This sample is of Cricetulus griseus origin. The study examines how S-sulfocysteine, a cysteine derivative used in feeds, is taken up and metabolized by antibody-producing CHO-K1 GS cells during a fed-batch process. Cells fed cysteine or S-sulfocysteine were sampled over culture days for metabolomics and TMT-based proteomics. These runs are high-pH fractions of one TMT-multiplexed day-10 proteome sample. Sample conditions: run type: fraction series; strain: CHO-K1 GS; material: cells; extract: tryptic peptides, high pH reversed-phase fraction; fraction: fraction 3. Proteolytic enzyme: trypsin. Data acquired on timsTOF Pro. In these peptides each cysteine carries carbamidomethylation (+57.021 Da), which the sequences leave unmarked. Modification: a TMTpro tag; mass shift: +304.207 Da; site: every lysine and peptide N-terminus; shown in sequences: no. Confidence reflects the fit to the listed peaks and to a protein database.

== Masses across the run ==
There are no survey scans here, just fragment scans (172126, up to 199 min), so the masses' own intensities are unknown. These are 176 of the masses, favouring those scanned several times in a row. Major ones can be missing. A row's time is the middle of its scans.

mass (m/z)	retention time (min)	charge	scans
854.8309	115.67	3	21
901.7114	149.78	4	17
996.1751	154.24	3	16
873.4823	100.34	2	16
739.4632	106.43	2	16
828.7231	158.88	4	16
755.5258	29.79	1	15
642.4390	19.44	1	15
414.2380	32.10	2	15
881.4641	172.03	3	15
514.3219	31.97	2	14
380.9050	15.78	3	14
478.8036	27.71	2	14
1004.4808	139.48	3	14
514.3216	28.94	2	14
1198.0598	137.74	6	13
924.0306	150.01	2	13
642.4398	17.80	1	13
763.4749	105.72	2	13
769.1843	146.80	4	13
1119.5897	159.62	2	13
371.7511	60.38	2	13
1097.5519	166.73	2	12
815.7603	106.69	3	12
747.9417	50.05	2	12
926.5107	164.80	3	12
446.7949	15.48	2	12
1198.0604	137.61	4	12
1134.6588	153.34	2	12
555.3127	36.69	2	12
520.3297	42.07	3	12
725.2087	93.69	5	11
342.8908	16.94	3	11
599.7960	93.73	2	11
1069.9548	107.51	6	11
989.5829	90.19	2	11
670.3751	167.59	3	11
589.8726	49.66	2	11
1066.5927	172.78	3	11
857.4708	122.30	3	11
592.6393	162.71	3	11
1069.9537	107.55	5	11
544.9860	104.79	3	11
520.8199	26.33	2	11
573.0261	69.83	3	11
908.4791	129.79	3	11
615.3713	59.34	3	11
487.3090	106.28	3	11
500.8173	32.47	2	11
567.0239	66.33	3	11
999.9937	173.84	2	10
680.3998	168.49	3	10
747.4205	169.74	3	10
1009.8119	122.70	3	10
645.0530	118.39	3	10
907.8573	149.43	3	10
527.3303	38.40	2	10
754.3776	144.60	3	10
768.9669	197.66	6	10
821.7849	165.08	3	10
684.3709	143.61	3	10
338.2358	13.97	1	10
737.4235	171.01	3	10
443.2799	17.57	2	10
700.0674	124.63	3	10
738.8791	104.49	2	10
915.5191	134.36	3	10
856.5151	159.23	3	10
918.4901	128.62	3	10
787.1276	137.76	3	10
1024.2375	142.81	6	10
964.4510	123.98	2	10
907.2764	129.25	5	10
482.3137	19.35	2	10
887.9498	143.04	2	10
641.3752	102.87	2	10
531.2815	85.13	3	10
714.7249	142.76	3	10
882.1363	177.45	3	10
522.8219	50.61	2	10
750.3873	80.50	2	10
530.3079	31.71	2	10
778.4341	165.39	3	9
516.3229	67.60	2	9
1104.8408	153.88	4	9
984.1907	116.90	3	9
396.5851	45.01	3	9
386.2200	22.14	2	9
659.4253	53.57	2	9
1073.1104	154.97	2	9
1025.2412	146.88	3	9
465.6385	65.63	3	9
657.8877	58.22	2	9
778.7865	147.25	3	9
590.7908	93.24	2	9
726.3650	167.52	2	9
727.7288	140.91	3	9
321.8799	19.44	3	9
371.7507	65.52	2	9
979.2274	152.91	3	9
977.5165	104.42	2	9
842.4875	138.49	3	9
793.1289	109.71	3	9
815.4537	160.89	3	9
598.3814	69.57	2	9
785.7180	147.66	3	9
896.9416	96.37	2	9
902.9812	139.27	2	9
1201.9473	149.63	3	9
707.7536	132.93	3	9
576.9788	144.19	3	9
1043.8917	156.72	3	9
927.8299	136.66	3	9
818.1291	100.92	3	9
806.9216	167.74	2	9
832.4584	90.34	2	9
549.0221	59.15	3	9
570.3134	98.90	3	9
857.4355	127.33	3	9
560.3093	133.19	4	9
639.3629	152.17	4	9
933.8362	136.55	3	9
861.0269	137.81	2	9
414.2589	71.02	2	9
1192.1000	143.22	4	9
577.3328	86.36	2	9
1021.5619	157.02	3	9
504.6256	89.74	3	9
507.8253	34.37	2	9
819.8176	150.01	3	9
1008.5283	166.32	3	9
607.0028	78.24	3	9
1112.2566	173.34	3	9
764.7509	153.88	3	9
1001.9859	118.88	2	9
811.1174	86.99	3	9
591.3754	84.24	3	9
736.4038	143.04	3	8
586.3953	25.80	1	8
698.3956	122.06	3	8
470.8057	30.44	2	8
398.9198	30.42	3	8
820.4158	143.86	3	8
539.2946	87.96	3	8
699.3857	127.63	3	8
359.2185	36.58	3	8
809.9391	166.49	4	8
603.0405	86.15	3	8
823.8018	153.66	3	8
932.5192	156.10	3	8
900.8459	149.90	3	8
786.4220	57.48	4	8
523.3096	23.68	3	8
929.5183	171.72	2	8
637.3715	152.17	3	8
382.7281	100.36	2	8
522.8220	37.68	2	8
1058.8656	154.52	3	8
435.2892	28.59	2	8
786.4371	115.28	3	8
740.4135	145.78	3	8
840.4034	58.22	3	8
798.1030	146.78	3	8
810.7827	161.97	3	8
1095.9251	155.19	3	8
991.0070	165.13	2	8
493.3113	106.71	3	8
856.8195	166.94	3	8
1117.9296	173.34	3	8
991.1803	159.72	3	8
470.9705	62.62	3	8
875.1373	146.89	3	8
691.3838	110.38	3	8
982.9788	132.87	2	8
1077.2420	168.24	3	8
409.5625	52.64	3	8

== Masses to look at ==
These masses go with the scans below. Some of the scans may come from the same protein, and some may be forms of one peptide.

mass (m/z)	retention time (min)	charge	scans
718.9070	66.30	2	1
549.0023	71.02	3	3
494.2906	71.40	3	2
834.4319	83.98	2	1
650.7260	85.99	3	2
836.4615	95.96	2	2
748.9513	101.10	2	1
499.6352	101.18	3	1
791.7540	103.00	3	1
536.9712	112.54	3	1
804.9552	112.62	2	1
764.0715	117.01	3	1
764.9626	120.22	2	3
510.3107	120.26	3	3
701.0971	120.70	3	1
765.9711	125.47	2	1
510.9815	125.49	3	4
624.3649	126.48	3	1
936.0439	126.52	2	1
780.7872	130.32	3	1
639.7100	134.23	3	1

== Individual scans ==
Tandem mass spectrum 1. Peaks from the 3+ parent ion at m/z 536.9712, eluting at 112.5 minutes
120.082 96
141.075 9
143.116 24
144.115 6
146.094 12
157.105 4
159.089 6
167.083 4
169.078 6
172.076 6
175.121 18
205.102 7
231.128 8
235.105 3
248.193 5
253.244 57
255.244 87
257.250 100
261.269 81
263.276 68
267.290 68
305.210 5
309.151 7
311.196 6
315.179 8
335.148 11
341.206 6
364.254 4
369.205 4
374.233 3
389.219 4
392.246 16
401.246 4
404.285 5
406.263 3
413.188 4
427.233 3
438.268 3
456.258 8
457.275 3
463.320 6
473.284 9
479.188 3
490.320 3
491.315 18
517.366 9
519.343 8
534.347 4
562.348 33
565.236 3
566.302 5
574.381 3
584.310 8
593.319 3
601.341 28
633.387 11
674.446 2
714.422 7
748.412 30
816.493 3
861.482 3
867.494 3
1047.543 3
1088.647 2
Sequences that fit: {"SVAADFIQQGIR": 0.99}
Peaks accounted for:
120.082 96 imm. F
141.075 9 n/a
143.116 24 n/a
144.115 6 n/a
146.094 12 n/a
157.105 4 n/a
159.089 6 n/a
167.083 4 n/a
169.078 6 n/a
172.076 6 n/a
175.121 18 y1
205.102 7 n/a
231.128 8 n/a
235.105 3 n/a
248.193 5 n/a
253.244 57 n/a
255.244 87 n/a
257.250 100 n/a
261.269 81 n/a
263.276 68 n/a
267.290 68 n/a
305.210 5 n/a
309.151 7 n/a
311.196 6 n/a
315.179 8 n/a
335.148 11 n/a
341.206 6 n/a
364.254 4 a1
369.205 4 n/a
374.233 3 n/a
389.219 4 internal FIQ
392.246 16 b1
401.246 4 n/a
404.285 5 n/a
406.263 3 n/a
413.188 4 n/a
427.233 3 n/a
438.268 3 n/a
456.258 8 y4-NH3
457.275 3 n/a
463.320 6 a2
473.284 9 y4
479.188 3 n/a
490.320 3 n/a
491.315 18 b2
517.366 9 n/a
519.343 8 n/a
534.347 4 a3
562.348 33 b3
565.236 3 n/a
566.302 5 n/a
574.381 3 n/a
584.310 8 y5-NH3
593.319 3 n/a
601.341 28 y5
633.387 11 b4
674.446 2 n/a
714.422 7 y6
748.412 30 b5
816.493 3 n/a
861.482 3 y7
867.494 3 n/a
1047.543 3 y9
1088.647 2 n/a

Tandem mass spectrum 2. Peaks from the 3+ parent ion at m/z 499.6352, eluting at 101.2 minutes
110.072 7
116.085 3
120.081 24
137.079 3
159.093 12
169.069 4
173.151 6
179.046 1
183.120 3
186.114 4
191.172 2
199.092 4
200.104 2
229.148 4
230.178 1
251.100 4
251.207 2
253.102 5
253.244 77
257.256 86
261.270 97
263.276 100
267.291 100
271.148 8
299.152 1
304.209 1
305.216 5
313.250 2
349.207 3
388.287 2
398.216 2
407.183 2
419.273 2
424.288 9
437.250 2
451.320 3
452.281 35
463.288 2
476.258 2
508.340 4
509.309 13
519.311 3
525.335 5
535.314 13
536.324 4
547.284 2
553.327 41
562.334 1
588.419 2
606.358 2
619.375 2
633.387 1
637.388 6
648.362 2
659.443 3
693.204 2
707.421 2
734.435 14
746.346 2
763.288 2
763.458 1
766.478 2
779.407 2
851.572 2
Sequences that fit: {"FTPLPEGK": 0.99}
Peaks accounted for:
110.072 7 n/a
116.085 3 n/a
120.081 24 imm. F
137.079 3 n/a
159.093 12 n/a
169.069 4 n/a
173.151 6 n/a
179.046 1 n/a
183.120 3 n/a
186.114 4 n/a
191.172 2 n/a
199.092 4 n/a
200.104 2 n/a
229.148 4 n/a
230.178 1 n/a
251.100 4 n/a
251.207 2 n/a
253.102 5 n/a
253.244 77 n/a
257.256 86 n/a
261.270 97 n/a
263.276 100 n/a
267.291 100 n/a
271.148 8 n/a
299.152 1 n/a
304.209 1 n/a
305.216 5 tag ion
313.250 2 n/a
349.207 3 n/a
388.287 2 n/a
398.216 2 n/a
407.183 2 n/a
419.273 2 n/a
424.288 9 a1
437.250 2 n/a
451.320 3 y1
452.281 35 b1
463.288 2 n/a
476.258 2 n/a
508.340 4 y2
509.309 13 n/a
519.311 3 n/a
525.335 5 a2
535.314 13 b2-H2O
536.324 4 n/a
547.284 2 n/a
553.327 41 b2
562.334 1 n/a
588.419 2 n/a
606.358 2 n/a
619.375 2 y3-H2O
633.387 1 n/a
637.388 6 y3
648.362 2 n/a
659.443 3 n/a
693.204 2 n/a
707.421 2 n/a
734.435 14 y4
746.346 2 n/a
763.288 2 n/a
763.458 1 b4
766.478 2 n/a
779.407 2 n/a
851.572 2 n/a

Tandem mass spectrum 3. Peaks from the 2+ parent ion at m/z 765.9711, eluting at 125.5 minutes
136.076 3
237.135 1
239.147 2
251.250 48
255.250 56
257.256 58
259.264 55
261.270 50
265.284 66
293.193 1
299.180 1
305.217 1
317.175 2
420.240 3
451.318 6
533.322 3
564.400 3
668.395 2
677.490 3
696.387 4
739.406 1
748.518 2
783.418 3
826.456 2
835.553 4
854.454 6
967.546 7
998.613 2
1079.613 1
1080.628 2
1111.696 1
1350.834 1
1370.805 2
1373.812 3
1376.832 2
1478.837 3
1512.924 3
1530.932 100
Sequences that fit: {"DLYSALIK": 0.90}
Peaks accounted for:
136.076 3 imm. Y
237.135 1 n/a
239.147 2 n/a
251.250 48 n/a
255.250 56 n/a
257.256 58 n/a
259.264 55 n/a
261.270 50 n/a
265.284 66 n/a
293.193 1 n/a
299.180 1 n/a
305.217 1 n/a
317.175 2 n/a
420.240 3 b1
451.318 6 y1
533.322 3 b2
564.400 3 y2
668.395 2 a3
677.490 3 y3
696.387 4 b3
739.406 1 n/a
748.518 2 y4
783.418 3 b4
826.456 2 a5
835.553 4 y5
854.454 6 b5
967.546 7 b6
998.613 2 y6
1079.613 1 n/a
1080.628 2 b7
1111.696 1 y7
1350.834 1 n/a
1370.805 2 n/a
1373.812 3 n/a
1376.832 2 n/a
1478.837 3 n/a
1512.924 3 n/a
1530.932 100 precursor

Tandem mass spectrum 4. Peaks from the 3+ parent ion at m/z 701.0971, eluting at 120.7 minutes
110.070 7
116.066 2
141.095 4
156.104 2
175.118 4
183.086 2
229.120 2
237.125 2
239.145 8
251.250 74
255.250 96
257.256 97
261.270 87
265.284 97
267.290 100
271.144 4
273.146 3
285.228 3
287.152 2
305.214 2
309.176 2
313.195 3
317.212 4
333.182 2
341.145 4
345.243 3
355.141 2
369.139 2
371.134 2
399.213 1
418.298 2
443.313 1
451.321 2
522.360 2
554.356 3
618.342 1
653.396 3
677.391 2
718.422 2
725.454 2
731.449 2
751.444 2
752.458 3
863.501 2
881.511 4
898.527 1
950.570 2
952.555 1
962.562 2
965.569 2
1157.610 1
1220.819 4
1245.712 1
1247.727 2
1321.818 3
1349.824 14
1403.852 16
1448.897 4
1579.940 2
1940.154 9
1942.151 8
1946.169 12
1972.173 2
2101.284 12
Sequences that fit: {"LKQEIEVMAK": 0.90}
Peaks accounted for:
110.070 7 n/a
116.066 2 n/a
141.095 4 n/a
156.104 2 n/a
175.118 4 n/a
183.086 2 n/a
229.120 2 n/a
237.125 2 n/a
239.145 8 n/a
251.250 74 n/a
255.250 96 n/a
257.256 97 n/a
261.270 87 n/a
265.284 97 n/a
267.290 100 n/a
271.144 4 n/a
273.146 3 n/a
285.228 3 n/a
287.152 2 n/a
305.214 2 tag ion
309.176 2 n/a
313.195 3 n/a
317.212 4 n/a
333.182 2 n/a
341.145 4 n/a
345.243 3 n/a
355.141 2 n/a
369.139 2 n/a
371.134 2 n/a
399.213 1 n/a
418.298 2 b1
443.313 1 n/a
451.321 2 y1
522.360 2 y2
554.356 3 b4 2+
618.342 1 n/a
653.396 3 y3
677.391 2 n/a
718.422 2 n/a
725.454 2 n/a
731.449 2 n/a
751.444 2 n/a
752.458 3 y4
863.501 2 y5-H2O
881.511 4 y5
898.527 1 n/a
950.570 2 n/a
952.555 1 n/a
962.562 2 n/a
965.569 2 n/a
1157.610 1 n/a
1220.819 4 n/a
1245.712 1 n/a
1247.727 2 n/a
1321.818 3 n/a
1349.824 14 b6
1403.852 16 n/a
1448.897 4 b7
1579.940 2 b8
1940.154 9 n/a
1942.151 8 n/a
1946.169 12 n/a
1972.173 2 n/a
2101.284 12 precursor

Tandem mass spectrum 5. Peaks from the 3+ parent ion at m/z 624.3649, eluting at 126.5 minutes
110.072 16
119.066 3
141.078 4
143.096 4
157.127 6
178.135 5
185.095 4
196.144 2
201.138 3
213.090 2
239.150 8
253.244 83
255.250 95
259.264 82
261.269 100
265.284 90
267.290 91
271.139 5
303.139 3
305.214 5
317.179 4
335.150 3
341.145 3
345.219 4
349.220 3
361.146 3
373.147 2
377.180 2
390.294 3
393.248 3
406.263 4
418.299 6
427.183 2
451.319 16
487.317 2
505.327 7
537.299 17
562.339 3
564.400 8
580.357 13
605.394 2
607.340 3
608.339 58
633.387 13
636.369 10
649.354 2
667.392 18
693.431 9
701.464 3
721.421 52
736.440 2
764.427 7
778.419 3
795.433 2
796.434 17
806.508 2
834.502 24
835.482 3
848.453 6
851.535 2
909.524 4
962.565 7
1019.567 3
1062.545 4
Sequences that fit: {"TMAILQIESEK": 0.99}
Peaks accounted for:
110.072 16 n/a
119.066 3 n/a
141.078 4 n/a
143.096 4 n/a
157.127 6 n/a
178.135 5 n/a
185.095 4 n/a
196.144 2 n/a
201.138 3 n/a
213.090 2 n/a
239.150 8 n/a
253.244 83 n/a
255.250 95 n/a
259.264 82 n/a
261.269 100 n/a
265.284 90 n/a
267.290 91 n/a
271.139 5 n/a
303.139 3 n/a
305.214 5 tag ion
317.179 4 n/a
335.150 3 n/a
341.145 3 n/a
345.219 4 n/a
349.220 3 n/a
361.146 3 n/a
373.147 2 n/a
377.180 2 n/a
390.294 3 n/a
393.248 3 n/a
406.263 4 b1
418.299 6 n/a
427.183 2 n/a
451.319 16 y1
487.317 2 n/a
505.327 7 n/a
537.299 17 b2
562.339 3 n/a
564.400 8 n/a
580.357 13 y2
605.394 2 n/a
607.340 3 n/a
608.339 58 b3
633.387 13 n/a
636.369 10 n/a
649.354 2 n/a
667.392 18 y3
693.431 9 a4
701.464 3 n/a
721.421 52 b4
736.440 2 n/a
764.427 7 n/a
778.419 3 y4-H2O
795.433 2 n/a
796.434 17 y4
806.508 2 a5
834.502 24 b5
835.482 3 n/a
848.453 6 n/a
851.535 2 n/a
909.524 4 y5
962.565 7 b6
1019.567 3 y6-H2O
1062.545 4 n/a

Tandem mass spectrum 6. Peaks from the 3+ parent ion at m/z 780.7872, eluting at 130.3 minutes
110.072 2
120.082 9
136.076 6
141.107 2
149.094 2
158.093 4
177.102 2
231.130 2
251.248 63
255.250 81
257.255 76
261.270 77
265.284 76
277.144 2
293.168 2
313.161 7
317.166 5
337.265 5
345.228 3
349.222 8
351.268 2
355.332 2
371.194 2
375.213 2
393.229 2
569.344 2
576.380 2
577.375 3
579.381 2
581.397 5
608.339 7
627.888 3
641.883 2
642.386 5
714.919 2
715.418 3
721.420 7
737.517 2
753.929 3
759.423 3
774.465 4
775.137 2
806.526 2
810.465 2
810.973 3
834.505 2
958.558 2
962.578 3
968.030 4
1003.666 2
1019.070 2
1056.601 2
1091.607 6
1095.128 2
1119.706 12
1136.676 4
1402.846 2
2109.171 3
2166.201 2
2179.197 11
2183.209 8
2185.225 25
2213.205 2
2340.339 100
Relative to scan 5, this peptide measures about 469.27 Da heavier. Recurring here: that scan's b3, b4, b5 and b6. Shifted by that mass: that scan's y3 to 1136.676 (y7 here).
Sequences that fit: {"TMAILQIESEKAELR": 0.90}
Peaks accounted for:
110.072 2 n/a
120.082 9 n/a
136.076 6 n/a
141.107 2 n/a
149.094 2 n/a
158.093 4 y1-NH3
177.102 2 n/a
231.130 2 n/a
251.248 63 n/a
255.250 81 n/a
257.255 76 n/a
261.270 77 n/a
265.284 76 n/a
277.144 2 n/a
293.168 2 n/a
313.161 7 n/a
317.166 5 n/a
337.265 5 n/a
345.228 3 n/a
349.222 8 n/a
351.268 2 n/a
355.332 2 n/a
371.194 2 n/a
375.213 2 n/a
393.229 2 n/a
569.344 2 n/a
576.380 2 n/a
577.375 3 n/a
579.381 2 n/a
581.397 5 n/a
608.339 7 b3
627.888 3 n/a
641.883 2 n/a
642.386 5 n/a
714.919 2 n/a
715.418 3 n/a
721.420 7 b4
737.517 2 n/a
753.929 3 y10 2+
759.423 3 n/a
774.465 4 n/a
775.137 2 n/a
806.526 2 n/a
810.465 2 y11 2+
810.973 3 y11 2+ M+1
834.505 2 b5
958.558 2 n/a
962.578 3 b6
968.030 4 y14 2+
1003.666 2 n/a
1019.070 2 n/a
1056.601 2 n/a
1091.607 6 n/a
1095.128 2 n/a
1119.706 12 n/a
1136.676 4 y7
1402.846 2 n/a
2109.171 3 n/a
2166.201 2 b14
2179.197 11 n/a
2183.209 8 n/a
2185.225 25 n/a
2213.205 2 n/a
2340.339 100 precursor

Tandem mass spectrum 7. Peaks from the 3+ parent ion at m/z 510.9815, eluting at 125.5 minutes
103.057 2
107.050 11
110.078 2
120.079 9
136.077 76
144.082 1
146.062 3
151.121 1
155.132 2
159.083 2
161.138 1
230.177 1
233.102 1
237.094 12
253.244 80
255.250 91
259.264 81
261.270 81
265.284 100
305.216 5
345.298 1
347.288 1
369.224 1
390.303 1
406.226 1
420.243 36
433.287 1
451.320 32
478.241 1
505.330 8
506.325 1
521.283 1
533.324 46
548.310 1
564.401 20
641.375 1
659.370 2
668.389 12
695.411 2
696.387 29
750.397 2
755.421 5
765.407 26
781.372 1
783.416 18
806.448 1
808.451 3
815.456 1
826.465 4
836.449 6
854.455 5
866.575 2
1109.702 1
Same neutral mass as scan 3, at another charge and at about the same time. Recurring here: that scan's b1, b2, b3, b4, b5, y1 and y2.
Sequences that fit: {"DLYSALIK": 0.99}
Peaks accounted for:
103.057 2 n/a
107.050 11 n/a
110.078 2 n/a
120.079 9 n/a
136.077 76 imm. Y
144.082 1 n/a
146.062 3 n/a
151.121 1 n/a
155.132 2 n/a
159.083 2 n/a
161.138 1 n/a
230.177 1 n/a
233.102 1 n/a
237.094 12 n/a
253.244 80 n/a
255.250 91 n/a
259.264 81 n/a
261.270 81 n/a
265.284 100 n/a
305.216 5 tag ion
345.298 1 n/a
347.288 1 n/a
369.224 1 n/a
390.303 1 n/a
406.226 1 n/a
420.243 36 b1
433.287 1 n/a
451.320 32 y1
478.241 1 n/a
505.330 8 a2
506.325 1 n/a
521.283 1 n/a
533.324 46 b2
548.310 1 n/a
564.401 20 y2
641.375 1 n/a
659.370 2 n/a
668.389 12 a3
695.411 2 n/a
696.387 29 b3
750.397 2 n/a
755.421 5 a4
765.407 26 b4-H2O
781.372 1 n/a
783.416 18 b4
806.448 1 n/a
808.451 3 n/a
815.456 1 n/a
826.465 4 a5
836.449 6 b5-H2O
854.455 5 b5
866.575 2 n/a
1109.702 1 n/a

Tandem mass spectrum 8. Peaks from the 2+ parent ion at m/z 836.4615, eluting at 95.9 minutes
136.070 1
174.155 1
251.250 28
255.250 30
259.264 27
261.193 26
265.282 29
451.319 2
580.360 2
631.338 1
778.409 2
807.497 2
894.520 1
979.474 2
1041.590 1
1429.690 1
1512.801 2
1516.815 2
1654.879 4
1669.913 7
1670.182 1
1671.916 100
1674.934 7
Sequences that fit: {"GGPDFSNLEK": 0.85}
Peaks accounted for:
136.070 1 n/a
174.155 1 n/a
251.250 28 n/a
255.250 30 n/a
259.264 27 n/a
261.193 26 n/a
265.282 29 n/a
451.319 2 y1
580.360 2 y2
631.338 1 b4
778.409 2 b5
807.497 2 y4
894.520 1 y5
979.474 2 b7
1041.590 1 y6
1429.690 1 n/a
1512.801 2 n/a
1516.815 2 n/a
1654.879 4 n/a
1669.913 7 n/a
1670.182 1 n/a
1671.916 100 precursor
1674.934 7 n/a

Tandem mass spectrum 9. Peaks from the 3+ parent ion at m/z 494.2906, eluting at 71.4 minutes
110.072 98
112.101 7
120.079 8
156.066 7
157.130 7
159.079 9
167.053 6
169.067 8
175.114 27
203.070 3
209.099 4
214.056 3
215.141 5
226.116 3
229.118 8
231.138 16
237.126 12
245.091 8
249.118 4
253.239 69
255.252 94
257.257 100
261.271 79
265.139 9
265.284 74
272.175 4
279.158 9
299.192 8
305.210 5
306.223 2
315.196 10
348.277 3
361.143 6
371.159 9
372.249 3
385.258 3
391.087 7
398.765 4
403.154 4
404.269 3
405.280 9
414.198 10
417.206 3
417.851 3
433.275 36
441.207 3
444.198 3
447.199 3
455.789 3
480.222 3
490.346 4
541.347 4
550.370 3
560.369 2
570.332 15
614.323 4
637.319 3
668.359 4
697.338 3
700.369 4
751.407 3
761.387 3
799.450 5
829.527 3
Sequences that fit: {"QHLLANDIPR": 0.95}
Peaks accounted for:
110.072 98 imm. H
112.101 7 n/a
120.079 8 n/a
156.066 7 n/a
157.130 7 n/a
159.079 9 n/a
167.053 6 n/a
169.067 8 n/a
175.114 27 n/a
203.070 3 n/a
209.099 4 n/a
214.056 3 n/a
215.141 5 n/a
226.116 3 n/a
229.118 8 n/a
231.138 16 n/a
237.126 12 n/a
245.091 8 n/a
249.118 4 n/a
253.239 69 n/a
255.252 94 n/a
257.257 100 n/a
261.271 79 n/a
265.139 9 n/a
265.284 74 n/a
272.175 4 y2
279.158 9 n/a
299.192 8 n/a
305.210 5 n/a
306.223 2 n/a
315.196 10 n/a
348.277 3 n/a
361.143 6 n/a
371.159 9 n/a
372.249 3 n/a
385.258 3 y3
391.087 7 n/a
398.765 4 n/a
403.154 4 n/a
404.269 3 n/a
405.280 9 a1
414.198 10 n/a
417.206 3 n/a
417.851 3 n/a
433.275 36 b1
441.207 3 n/a
444.198 3 n/a
447.199 3 n/a
455.789 3 n/a
480.222 3 n/a
490.346 4 n/a
541.347 4 n/a
550.370 3 n/a
560.369 2 n/a
570.332 15 b2
614.323 4 y5
637.319 3 n/a
668.359 4 n/a
697.338 3 n/a
700.369 4 n/a
751.407 3 n/a
761.387 3 n/a
799.450 5 n/a
829.527 3 n/a

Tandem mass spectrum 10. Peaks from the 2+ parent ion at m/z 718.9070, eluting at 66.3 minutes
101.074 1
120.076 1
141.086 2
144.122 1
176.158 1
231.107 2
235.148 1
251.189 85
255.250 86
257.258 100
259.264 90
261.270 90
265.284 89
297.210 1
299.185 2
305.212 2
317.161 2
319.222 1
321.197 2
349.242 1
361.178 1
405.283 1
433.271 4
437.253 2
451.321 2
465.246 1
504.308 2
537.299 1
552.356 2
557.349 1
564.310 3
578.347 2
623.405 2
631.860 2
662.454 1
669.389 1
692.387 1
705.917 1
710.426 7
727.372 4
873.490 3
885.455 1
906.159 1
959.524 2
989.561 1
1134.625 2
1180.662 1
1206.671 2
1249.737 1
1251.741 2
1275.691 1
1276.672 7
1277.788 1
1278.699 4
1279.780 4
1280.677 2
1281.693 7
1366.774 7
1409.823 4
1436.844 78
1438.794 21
Sequences that fit: {"CVYSATK": 0.90}
Peaks accounted for:
101.074 1 n/a
120.076 1 n/a
141.086 2 n/a
144.122 1 n/a
176.158 1 n/a
231.107 2 n/a
235.148 1 n/a
251.189 85 n/a
255.250 86 n/a
257.258 100 n/a
259.264 90 n/a
261.270 90 n/a
265.284 89 n/a
297.210 1 n/a
299.185 2 n/a
305.212 2 tag ion
317.161 2 n/a
319.222 1 n/a
321.197 2 n/a
349.242 1 n/a
361.178 1 n/a
405.283 1 n/a
433.271 4 n/a
437.253 2 y5 2+
451.321 2 y1
465.246 1 b1
504.308 2 n/a
537.299 1 n/a
552.356 2 n/a
557.349 1 n/a
564.310 3 b2
578.347 2 n/a
623.405 2 y3
631.860 2 n/a
662.454 1 n/a
669.389 1 n/a
692.387 1 n/a
705.917 1 n/a
710.426 7 y4
727.372 4 b3
873.490 3 y5
885.455 1 b5
906.159 1 n/a
959.524 2 n/a
989.561 1 n/a
1134.625 2 n/a
1180.662 1 n/a
1206.671 2 n/a
1249.737 1 n/a
1251.741 2 n/a
1275.691 1 n/a
1276.672 7 n/a
1277.788 1 n/a
1278.699 4 n/a
1279.780 4 n/a
1280.677 2 n/a
1281.693 7 n/a
1366.774 7 n/a
1409.823 4 n/a
1436.844 78 n/a
1438.794 21 n/a

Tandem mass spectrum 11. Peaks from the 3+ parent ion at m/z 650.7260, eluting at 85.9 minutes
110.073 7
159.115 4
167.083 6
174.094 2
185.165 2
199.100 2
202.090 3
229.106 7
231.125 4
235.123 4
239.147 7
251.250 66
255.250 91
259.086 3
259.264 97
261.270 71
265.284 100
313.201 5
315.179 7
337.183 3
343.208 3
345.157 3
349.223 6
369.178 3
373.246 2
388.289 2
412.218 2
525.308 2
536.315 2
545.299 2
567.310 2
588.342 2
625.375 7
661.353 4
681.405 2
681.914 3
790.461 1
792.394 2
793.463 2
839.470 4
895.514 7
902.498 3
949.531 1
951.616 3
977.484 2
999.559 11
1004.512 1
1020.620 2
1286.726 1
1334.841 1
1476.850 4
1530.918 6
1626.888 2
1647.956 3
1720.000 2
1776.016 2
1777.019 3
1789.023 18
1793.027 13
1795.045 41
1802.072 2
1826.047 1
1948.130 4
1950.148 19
Sequences that fit: {"DVKPSNILVNSR": 0.90}
Peaks accounted for:
110.073 7 n/a
159.115 4 n/a
167.083 6 n/a
174.094 2 n/a
185.165 2 n/a
199.100 2 n/a
202.090 3 n/a
229.106 7 n/a
231.125 4 n/a
235.123 4 n/a
239.147 7 n/a
251.250 66 n/a
255.250 91 n/a
259.086 3 n/a
259.264 97 n/a
261.270 71 n/a
265.284 100 n/a
313.201 5 n/a
315.179 7 n/a
337.183 3 n/a
343.208 3 n/a
345.157 3 n/a
349.223 6 n/a
369.178 3 n/a
373.246 2 n/a
388.289 2 n/a
412.218 2 n/a
525.308 2 n/a
536.315 2 n/a
545.299 2 n/a
567.310 2 n/a
588.342 2 y5
625.375 7 b6 2+
661.353 4 n/a
681.405 2 n/a
681.914 3 b7 2+
790.461 1 n/a
792.394 2 n/a
793.463 2 n/a
839.470 4 n/a
895.514 7 n/a
902.498 3 y8
949.531 1 n/a
951.616 3 b3
977.484 2 n/a
999.559 11 y9
1004.512 1 n/a
1020.620 2 n/a
1286.726 1 n/a
1334.841 1 n/a
1476.850 4 n/a
1530.918 6 y11
1626.888 2 n/a
1647.956 3 n/a
1720.000 2 n/a
1776.016 2 b11
1777.019 3 b11 M+1
1789.023 18 n/a
1793.027 13 n/a
1795.045 41 n/a
1802.072 2 n/a
1826.047 1 n/a
1948.130 4 n/a
1950.148 19 precursor

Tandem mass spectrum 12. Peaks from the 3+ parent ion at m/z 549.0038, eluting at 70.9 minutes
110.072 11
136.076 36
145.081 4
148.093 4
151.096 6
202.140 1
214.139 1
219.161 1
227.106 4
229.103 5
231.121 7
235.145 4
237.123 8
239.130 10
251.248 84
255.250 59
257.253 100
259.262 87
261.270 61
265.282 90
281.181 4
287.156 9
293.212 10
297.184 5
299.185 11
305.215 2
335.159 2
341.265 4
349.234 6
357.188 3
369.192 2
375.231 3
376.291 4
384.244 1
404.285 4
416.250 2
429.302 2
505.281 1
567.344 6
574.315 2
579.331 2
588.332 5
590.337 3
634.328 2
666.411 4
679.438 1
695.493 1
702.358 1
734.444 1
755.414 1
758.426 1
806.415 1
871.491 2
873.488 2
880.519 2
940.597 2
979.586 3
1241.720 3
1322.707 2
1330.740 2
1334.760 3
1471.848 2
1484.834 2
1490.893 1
Sequences that fit: {"VYVVEGSKR": 0.90}
Peaks accounted for:
110.072 11 n/a
136.076 36 imm. Y
145.081 4 n/a
148.093 4 n/a
151.096 6 n/a
202.140 1 n/a
214.139 1 n/a
219.161 1 n/a
227.106 4 n/a
229.103 5 n/a
231.121 7 n/a
235.145 4 n/a
237.123 8 n/a
239.130 10 n/a
251.248 84 n/a
255.250 59 n/a
257.253 100 n/a
259.262 87 n/a
261.270 61 n/a
265.282 90 n/a
281.181 4 n/a
287.156 9 n/a
293.212 10 n/a
297.184 5 n/a
299.185 11 n/a
305.215 2 tag ion
335.159 2 n/a
341.265 4 n/a
349.234 6 n/a
357.188 3 n/a
369.192 2 n/a
375.231 3 n/a
376.291 4 a1
384.244 1 n/a
404.285 4 b1
416.250 2 n/a
429.302 2 n/a
505.281 1 n/a
567.344 6 b2
574.315 2 n/a
579.331 2 n/a
588.332 5 n/a
590.337 3 n/a
634.328 2 n/a
666.411 4 b3
679.438 1 n/a
695.493 1 n/a
702.358 1 n/a
734.444 1 y4-NH3
755.414 1 n/a
758.426 1 n/a
806.415 1 n/a
871.491 2 n/a
873.488 2 n/a
880.519 2 y5
940.597 2 n/a
979.586 3 y6
1241.720 3 y8
1322.707 2 n/a
1330.740 2 n/a
1334.760 3 n/a
1471.848 2 n/a
1484.834 2 n/a
1490.893 1 n/a

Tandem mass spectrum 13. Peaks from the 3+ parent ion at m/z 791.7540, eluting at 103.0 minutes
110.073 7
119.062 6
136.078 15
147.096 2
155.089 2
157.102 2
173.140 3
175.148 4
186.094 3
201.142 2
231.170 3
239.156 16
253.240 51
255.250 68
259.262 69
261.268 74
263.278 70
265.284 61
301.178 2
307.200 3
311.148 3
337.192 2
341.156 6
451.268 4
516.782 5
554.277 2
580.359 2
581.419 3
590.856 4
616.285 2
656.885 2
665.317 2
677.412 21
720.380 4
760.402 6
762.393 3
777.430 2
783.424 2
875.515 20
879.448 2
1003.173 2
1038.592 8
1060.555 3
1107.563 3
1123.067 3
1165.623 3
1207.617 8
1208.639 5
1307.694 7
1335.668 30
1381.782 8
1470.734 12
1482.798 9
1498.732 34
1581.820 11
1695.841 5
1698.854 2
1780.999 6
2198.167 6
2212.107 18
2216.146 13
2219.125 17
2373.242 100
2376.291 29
Sequences that fit: {"SRGDGPWFQYPTPEK": 0.99}
Peaks accounted for:
110.073 7 n/a
119.062 6 n/a
136.078 15 imm. Y
147.096 2 n/a
155.089 2 n/a
157.102 2 n/a
173.140 3 n/a
175.148 4 n/a
186.094 3 n/a
201.142 2 n/a
231.170 3 n/a
239.156 16 n/a
253.240 51 n/a
255.250 68 n/a
259.262 69 n/a
261.268 74 n/a
263.278 70 n/a
265.284 61 n/a
301.178 2 n/a
307.200 3 n/a
311.148 3 n/a
337.192 2 n/a
341.156 6 n/a
451.268 4 n/a
516.782 5 n/a
554.277 2 n/a
580.359 2 y2
581.419 3 n/a
590.856 4 n/a
616.285 2 n/a
656.885 2 n/a
665.317 2 n/a
677.412 21 y3
720.380 4 n/a
760.402 6 b5-NH3
762.393 3 n/a
777.430 2 b5
783.424 2 n/a
875.515 20 y5
879.448 2 n/a
1003.173 2 n/a
1038.592 8 y6
1060.555 3 b7
1107.563 3 n/a
1123.067 3 n/a
1165.623 3 n/a
1207.617 8 b8
1208.639 5 n/a
1307.694 7 n/a
1335.668 30 b9
1381.782 8 n/a
1470.734 12 a10
1482.798 9 n/a
1498.732 34 b10
1581.820 11 n/a
1695.841 5 n/a
1698.854 2 n/a
1780.999 6 n/a
2198.167 6 n/a
2212.107 18 n/a
2216.146 13 n/a
2219.125 17 n/a
2373.242 100 precursor
2376.291 29 n/a

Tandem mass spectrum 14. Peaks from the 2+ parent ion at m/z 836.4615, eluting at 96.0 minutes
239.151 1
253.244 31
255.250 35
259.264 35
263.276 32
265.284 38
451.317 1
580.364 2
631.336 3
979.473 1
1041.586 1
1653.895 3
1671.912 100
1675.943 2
Same precursor as scan 8 and at about the same time. The peaks in common include scan 8's b4, b7, y1, y2 and y6.
Sequences that fit: {"GGPDFSNLEK": 0.85}
Peaks accounted for:
239.151 1 n/a
253.244 31 n/a
255.250 35 n/a
259.264 35 n/a
263.276 32 n/a
265.284 38 n/a
451.317 1 y1
580.364 2 y2
631.336 3 b4
979.473 1 b7
1041.586 1 y6
1653.895 3 n/a
1671.912 100 precursor
1675.943 2 n/a

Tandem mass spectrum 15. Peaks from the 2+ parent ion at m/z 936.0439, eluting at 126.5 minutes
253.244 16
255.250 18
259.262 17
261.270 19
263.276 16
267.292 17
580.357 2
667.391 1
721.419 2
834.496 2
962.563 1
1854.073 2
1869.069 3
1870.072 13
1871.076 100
The same neutral mass as scan 5, at another charge and at about the same time. The peaks in common include scan 5's b4, b5, b6, y2 and y3.
Sequences that fit: {"TMAILQIESEK": 0.90}
Peaks accounted for:
253.244 16 n/a
255.250 18 n/a
259.262 17 n/a
261.270 19 n/a
263.276 16 n/a
267.292 17 n/a
580.357 2 y2
667.391 1 y3
721.419 2 b4
834.496 2 b5
962.563 1 b6
1854.073 2 n/a
1869.069 3 n/a
1870.072 13 n/a
1871.076 100 precursor

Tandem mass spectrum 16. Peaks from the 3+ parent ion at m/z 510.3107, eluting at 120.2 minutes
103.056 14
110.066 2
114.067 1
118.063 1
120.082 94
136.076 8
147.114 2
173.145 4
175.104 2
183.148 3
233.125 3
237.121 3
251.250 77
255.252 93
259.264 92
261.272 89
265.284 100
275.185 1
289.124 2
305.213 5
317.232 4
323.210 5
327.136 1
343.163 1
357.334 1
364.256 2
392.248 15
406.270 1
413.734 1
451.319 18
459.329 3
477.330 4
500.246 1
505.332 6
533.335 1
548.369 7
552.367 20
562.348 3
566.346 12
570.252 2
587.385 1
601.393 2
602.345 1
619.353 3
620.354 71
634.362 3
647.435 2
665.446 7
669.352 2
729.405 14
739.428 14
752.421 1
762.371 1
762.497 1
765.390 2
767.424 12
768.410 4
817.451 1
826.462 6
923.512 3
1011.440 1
Sequences that fit: {"SIDFPLTK": 0.99}
Peaks accounted for:
103.056 14 n/a
110.066 2 n/a
114.067 1 n/a
118.063 1 n/a
120.082 94 imm. F
136.076 8 n/a
147.114 2 n/a
173.145 4 n/a
175.104 2 n/a
183.148 3 n/a
233.125 3 n/a
237.121 3 n/a
251.250 77 n/a
255.252 93 n/a
259.264 92 n/a
261.272 89 n/a
265.284 100 n/a
275.185 1 n/a
289.124 2 n/a
305.213 5 tag ion
317.232 4 n/a
323.210 5 n/a
327.136 1 n/a
343.163 1 n/a
357.334 1 n/a
364.256 2 a1
392.248 15 b1
406.270 1 n/a
413.734 1 n/a
451.319 18 y1
459.329 3 n/a
477.330 4 a2
500.246 1 n/a
505.332 6 b2
533.335 1 n/a
548.369 7 n/a
552.367 20 y2
562.348 3 n/a
566.346 12 n/a
570.252 2 n/a
587.385 1 n/a
601.393 2 n/a
602.345 1 b3-H2O
619.353 3 n/a
620.354 71 b3
634.362 3 n/a
647.435 2 y3-H2O
665.446 7 y3
669.352 2 n/a
729.405 14 n/a
739.428 14 a4
752.421 1 n/a
762.371 1 n/a
762.497 1 y4
765.390 2 n/a
767.424 12 b4
768.410 4 n/a
817.451 1 n/a
826.462 6 n/a
923.512 3 n/a
1011.440 1 n/a

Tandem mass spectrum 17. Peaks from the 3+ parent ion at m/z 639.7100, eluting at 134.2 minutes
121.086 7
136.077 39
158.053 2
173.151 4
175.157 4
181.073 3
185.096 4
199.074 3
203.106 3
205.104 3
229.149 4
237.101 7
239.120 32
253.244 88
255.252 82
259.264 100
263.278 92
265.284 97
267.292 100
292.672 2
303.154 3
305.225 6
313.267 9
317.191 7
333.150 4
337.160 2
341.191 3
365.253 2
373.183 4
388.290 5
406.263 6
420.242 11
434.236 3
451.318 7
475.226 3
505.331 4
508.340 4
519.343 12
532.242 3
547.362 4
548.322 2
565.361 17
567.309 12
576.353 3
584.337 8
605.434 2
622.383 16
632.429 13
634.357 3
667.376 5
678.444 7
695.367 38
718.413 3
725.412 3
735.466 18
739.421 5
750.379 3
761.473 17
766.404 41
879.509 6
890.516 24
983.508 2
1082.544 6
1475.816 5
Sequences that fit: {"TLLEEYSVLNK": 0.90}
Peaks accounted for:
121.086 7 n/a
136.077 39 imm. Y
158.053 2 n/a
173.151 4 n/a
175.157 4 n/a
181.073 3 n/a
185.096 4 n/a
199.074 3 n/a
203.106 3 n/a
205.104 3 n/a
229.149 4 n/a
237.101 7 n/a
239.120 32 n/a
253.244 88 n/a
255.252 82 n/a
259.264 100 n/a
263.278 92 n/a
265.284 97 n/a
267.292 100 n/a
292.672 2 n/a
303.154 3 n/a
305.225 6 n/a
313.267 9 n/a
317.191 7 n/a
333.150 4 n/a
337.160 2 n/a
341.191 3 n/a
365.253 2 n/a
373.183 4 n/a
388.290 5 n/a
406.263 6 b1
420.242 11 n/a
434.236 3 n/a
451.318 7 y1
475.226 3 n/a
505.331 4 n/a
508.340 4 n/a
519.343 12 b2
532.242 3 n/a
547.362 4 n/a
548.322 2 n/a
565.361 17 y2
567.309 12 n/a
576.353 3 n/a
584.337 8 n/a
605.434 2 n/a
622.383 16 n/a
632.429 13 b3
634.357 3 n/a
667.376 5 n/a
678.444 7 y3
695.367 38 n/a
718.413 3 n/a
725.412 3 n/a
735.466 18 n/a
739.421 5 n/a
750.379 3 n/a
761.473 17 b4
766.404 41 n/a
879.509 6 n/a
890.516 24 b5
983.508 2 n/a
1082.544 6 n/a
1475.816 5 n/a

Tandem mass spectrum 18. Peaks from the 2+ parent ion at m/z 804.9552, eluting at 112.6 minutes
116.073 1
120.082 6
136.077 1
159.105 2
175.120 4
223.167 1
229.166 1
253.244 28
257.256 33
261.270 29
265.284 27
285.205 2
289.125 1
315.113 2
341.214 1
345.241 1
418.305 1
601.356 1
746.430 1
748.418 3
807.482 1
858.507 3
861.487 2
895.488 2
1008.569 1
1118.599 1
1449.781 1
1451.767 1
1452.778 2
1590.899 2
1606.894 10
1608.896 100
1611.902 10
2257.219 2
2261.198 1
Same neutral mass as scan 1, at another charge and at about the same time. Shared peaks include scan 1's b5, y1 and y7.
Sequences that fit: {"SVAADFIQQGIR": 0.90}
Peaks accounted for:
116.073 1 n/a
120.082 6 imm. F
136.077 1 n/a
159.105 2 n/a
175.120 4 y1
223.167 1 n/a
229.166 1 n/a
253.244 28 n/a
257.256 33 n/a
261.270 29 n/a
265.284 27 n/a
285.205 2 n/a
289.125 1 n/a
315.113 2 n/a
341.214 1 n/a
345.241 1 n/a
418.305 1 n/a
601.356 1 n/a
746.430 1 n/a
748.418 3 b5
807.482 1 n/a
858.507 3 n/a
861.487 2 y7
895.488 2 b6
1008.569 1 b7
1118.599 1 y10
1449.781 1 n/a
1451.767 1 n/a
1452.778 2 n/a
1590.899 2 n/a
1606.894 10 n/a
1608.896 100 n/a
1611.902 10 n/a
2257.219 2 n/a
2261.198 1 n/a

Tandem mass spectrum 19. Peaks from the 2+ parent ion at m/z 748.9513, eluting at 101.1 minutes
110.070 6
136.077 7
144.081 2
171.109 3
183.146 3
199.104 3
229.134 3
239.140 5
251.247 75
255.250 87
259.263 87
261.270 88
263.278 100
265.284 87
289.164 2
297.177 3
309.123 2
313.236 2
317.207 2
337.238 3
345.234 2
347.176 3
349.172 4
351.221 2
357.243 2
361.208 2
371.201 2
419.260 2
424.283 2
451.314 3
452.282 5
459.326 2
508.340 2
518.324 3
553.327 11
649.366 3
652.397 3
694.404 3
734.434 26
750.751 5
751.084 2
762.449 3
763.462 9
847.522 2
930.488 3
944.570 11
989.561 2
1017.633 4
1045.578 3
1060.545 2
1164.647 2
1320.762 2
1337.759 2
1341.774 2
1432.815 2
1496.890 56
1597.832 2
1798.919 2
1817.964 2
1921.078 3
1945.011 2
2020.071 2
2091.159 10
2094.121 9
Same neutral mass as scan 2, in a different charge state and at about the same time. Shared peaks include scan 2's b1, b2, b4, y1, y2 and y4.
Sequences that fit: {"FTPLPEGK": 0.90}
Peaks accounted for:
110.070 6 n/a
136.077 7 n/a
144.081 2 n/a
171.109 3 n/a
183.146 3 n/a
199.104 3 n/a
229.134 3 n/a
239.140 5 n/a
251.247 75 n/a
255.250 87 n/a
259.263 87 n/a
261.270 88 n/a
263.278 100 n/a
265.284 87 n/a
289.164 2 n/a
297.177 3 n/a
309.123 2 n/a
313.236 2 n/a
317.207 2 n/a
337.238 3 n/a
345.234 2 n/a
347.176 3 n/a
349.172 4 n/a
351.221 2 n/a
357.243 2 n/a
361.208 2 n/a
371.201 2 n/a
419.260 2 n/a
424.283 2 a1
451.314 3 y1
452.282 5 b1
459.326 2 n/a
508.340 2 y2
518.324 3 n/a
553.327 11 b2
649.366 3 n/a
652.397 3 n/a
694.404 3 n/a
734.434 26 y4
750.751 5 n/a
751.084 2 n/a
762.449 3 n/a
763.462 9 b4
847.522 2 y5
930.488 3 n/a
944.570 11 y6
989.561 2 b6
1017.633 4 n/a
1045.578 3 n/a
1060.545 2 n/a
1164.647 2 n/a
1320.762 2 n/a
1337.759 2 n/a
1341.774 2 n/a
1432.815 2 n/a
1496.890 56 precursor
1597.832 2 n/a
1798.919 2 n/a
1817.964 2 n/a
1921.078 3 n/a
1945.011 2 n/a
2020.071 2 n/a
2091.159 10 n/a
2094.121 9 n/a

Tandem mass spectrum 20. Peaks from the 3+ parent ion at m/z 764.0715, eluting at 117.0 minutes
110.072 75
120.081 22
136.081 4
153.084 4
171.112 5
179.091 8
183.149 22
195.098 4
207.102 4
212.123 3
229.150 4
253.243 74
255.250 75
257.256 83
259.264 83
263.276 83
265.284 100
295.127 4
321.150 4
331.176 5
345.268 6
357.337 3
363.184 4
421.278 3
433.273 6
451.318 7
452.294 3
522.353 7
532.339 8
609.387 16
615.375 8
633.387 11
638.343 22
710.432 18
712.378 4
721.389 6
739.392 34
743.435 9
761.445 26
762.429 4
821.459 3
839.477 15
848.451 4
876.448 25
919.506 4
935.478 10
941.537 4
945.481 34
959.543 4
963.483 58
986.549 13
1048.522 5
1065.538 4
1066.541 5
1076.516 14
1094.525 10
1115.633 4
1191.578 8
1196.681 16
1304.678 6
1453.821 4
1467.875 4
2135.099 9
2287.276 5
Sequences that fit: {"FADTHSMPLFETSAK": 0.99}
Peaks accounted for:
110.072 75 imm. H
120.081 22 imm. F
136.081 4 n/a
153.084 4 n/a
171.112 5 n/a
179.091 8 n/a
183.149 22 n/a
195.098 4 n/a
207.102 4 n/a
212.123 3 n/a
229.150 4 n/a
253.243 74 n/a
255.250 75 n/a
257.256 83 n/a
259.264 83 n/a
263.276 83 n/a
265.284 100 n/a
295.127 4 n/a
321.150 4 n/a
331.176 5 n/a
345.268 6 n/a
357.337 3 n/a
363.184 4 n/a
421.278 3 n/a
433.273 6 n/a
451.318 7 y1
452.294 3 n/a
522.353 7 y2
532.339 8 n/a
609.387 16 y3
615.375 8 n/a
633.387 11 n/a
638.343 22 b3
710.432 18 y4
712.378 4 n/a
721.389 6 b4-H2O
739.392 34 b4
743.435 9 n/a
761.445 26 n/a
762.429 4 n/a
821.459 3 y5-H2O
839.477 15 y5
848.451 4 a5
876.448 25 b5
919.506 4 n/a
935.478 10 n/a
941.537 4 n/a
945.481 34 b6-H2O
959.543 4 n/a
963.483 58 b6
986.549 13 y6
1048.522 5 n/a
1065.538 4 n/a
1066.541 5 n/a
1076.516 14 b7-H2O
1094.525 10 b7
1115.633 4 n/a
1191.578 8 b8
1196.681 16 y8
1304.678 6 b9
1453.821 4 n/a
1467.875 4 n/a
2135.099 9 n/a
2287.276 5 n/a

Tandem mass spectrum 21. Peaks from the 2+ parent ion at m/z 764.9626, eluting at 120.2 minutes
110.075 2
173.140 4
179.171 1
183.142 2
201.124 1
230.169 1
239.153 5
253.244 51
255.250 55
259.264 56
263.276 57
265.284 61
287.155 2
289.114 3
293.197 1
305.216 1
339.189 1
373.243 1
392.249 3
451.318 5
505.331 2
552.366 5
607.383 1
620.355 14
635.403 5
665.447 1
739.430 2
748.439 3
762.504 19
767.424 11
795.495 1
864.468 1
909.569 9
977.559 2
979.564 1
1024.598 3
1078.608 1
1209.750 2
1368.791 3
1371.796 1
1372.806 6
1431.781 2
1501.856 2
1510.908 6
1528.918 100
Same neutral mass as scan 16, at another charge and at about the same time. Shared peaks include scan 16's b1, b2, b3, b4, y1, y2, y3 and y4.
Sequences that fit: {"SIDFPLTK": 0.99}
Peaks accounted for:
110.075 2 n/a
173.140 4 n/a
179.171 1 n/a
183.142 2 n/a
201.124 1 n/a
230.169 1 n/a
239.153 5 n/a
253.244 51 n/a
255.250 55 n/a
259.264 56 n/a
263.276 57 n/a
265.284 61 n/a
287.155 2 n/a
289.114 3 n/a
293.197 1 n/a
305.216 1 tag ion
339.189 1 n/a
373.243 1 y4-NH3 2+
392.249 3 b1
451.318 5 y1
505.331 2 b2
552.366 5 y2
607.383 1 n/a
620.355 14 b3
635.403 5 n/a
665.447 1 y3
739.430 2 a4
748.439 3 n/a
762.504 19 y4
767.424 11 b4
795.495 1 n/a
864.468 1 b5
909.569 9 y5
977.559 2 b6
979.564 1 n/a
1024.598 3 y6
1078.608 1 b7
1209.750 2 n/a
1368.791 3 n/a
1371.796 1 n/a
1372.806 6 n/a
1431.781 2 n/a
1501.856 2 n/a
1510.908 6 n/a
1528.918 100 precursor

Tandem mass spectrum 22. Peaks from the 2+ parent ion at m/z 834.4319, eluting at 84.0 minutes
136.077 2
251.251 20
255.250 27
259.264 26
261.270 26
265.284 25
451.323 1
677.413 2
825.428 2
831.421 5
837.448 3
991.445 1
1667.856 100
Sequences that fit: {"TFYDCPEK": 0.90}
Peaks accounted for:
136.077 2 imm. Y
251.251 20 n/a
255.250 27 n/a
259.264 26 n/a
261.270 26 n/a
265.284 25 n/a
451.323 1 y1
677.413 2 y3
825.428 2 precursor-H2O 2+
831.421 5 b4
837.448 3 y4
991.445 1 b5
1667.856 100 precursor

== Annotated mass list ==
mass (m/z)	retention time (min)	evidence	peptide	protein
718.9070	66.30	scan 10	CVYSATK	Dehydrogenase/reductase SDR family member 6 (A0A8C2LM12)
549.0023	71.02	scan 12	VYVVEGSKR	Zmpste24
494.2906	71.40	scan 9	QHLLANDIPR	Rab33b
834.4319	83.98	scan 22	TFYDCPEK	Ndufb5
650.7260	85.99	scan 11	DVKPSNILVNSR	MAP2K1
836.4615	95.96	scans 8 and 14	GGPDFSNLEK	Nudcd2
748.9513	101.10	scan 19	FTPLPEGK	Zmpste24
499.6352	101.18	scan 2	FTPLPEGK	Zmpste24
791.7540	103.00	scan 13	SRGDGPWFQYPTPEK	Ndufb5
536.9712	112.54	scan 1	SVAADFIQQGIR	Dehydrogenase/reductase SDR family member 6 (A0A8C2LM12)
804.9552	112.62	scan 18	SVAADFIQQGIR	Dehydrogenase/reductase SDR family member 6 (A0A8C2LM12)
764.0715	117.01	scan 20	FADTHSMPLFETSAK	Rab33b
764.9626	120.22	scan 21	SIDFPLTK	Zmpste24
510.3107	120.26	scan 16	SIDFPLTK	Zmpste24
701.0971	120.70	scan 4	LKQEIEVMAK	Zmpste24
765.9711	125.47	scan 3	DLYSALIK	Zmpste24
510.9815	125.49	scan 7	DLYSALIK	Zmpste24
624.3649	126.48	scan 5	TMAILQIESEK	Ndufb5
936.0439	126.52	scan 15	TMAILQIESEK	Ndufb5
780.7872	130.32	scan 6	TMAILQIESEKAELR	Ndufb5
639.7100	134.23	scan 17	TLLEEYSVLNK	Zmpste24

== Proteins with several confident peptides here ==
- Scans 1, 10 and 18: 2 peptides of Dehydrogenase/reductase SDR family member 6 (A0A8C2LM12). These scans cover residues 155-161 and 170-181 of its 255 residues.
- Scans 2, 3, 4, 7, 12, 16, 17, 19 and 21: 6 peptides of CAAX prenyl protease (Zmpste24, G3HCM4). These scans cover residues 226-260, 282-292 and 430-437 of its 475 residues.
- Scans 5, 6, 13, 15 and 22: 4 peptides of NADH dehydrogenase [ubiquinone] 1 beta subcomplex subunit 5, mitochondrial (Ndufb5, G3I1D5). These scans cover residues 124-131, 136-150 and 162-176 of its 189 residues.
- Scans 9 and 20: 2 peptides of small monomeric GTPase (Rab33b, G3HAT4). These scans cover residues 134-143 and 166-180 of its 229 residues.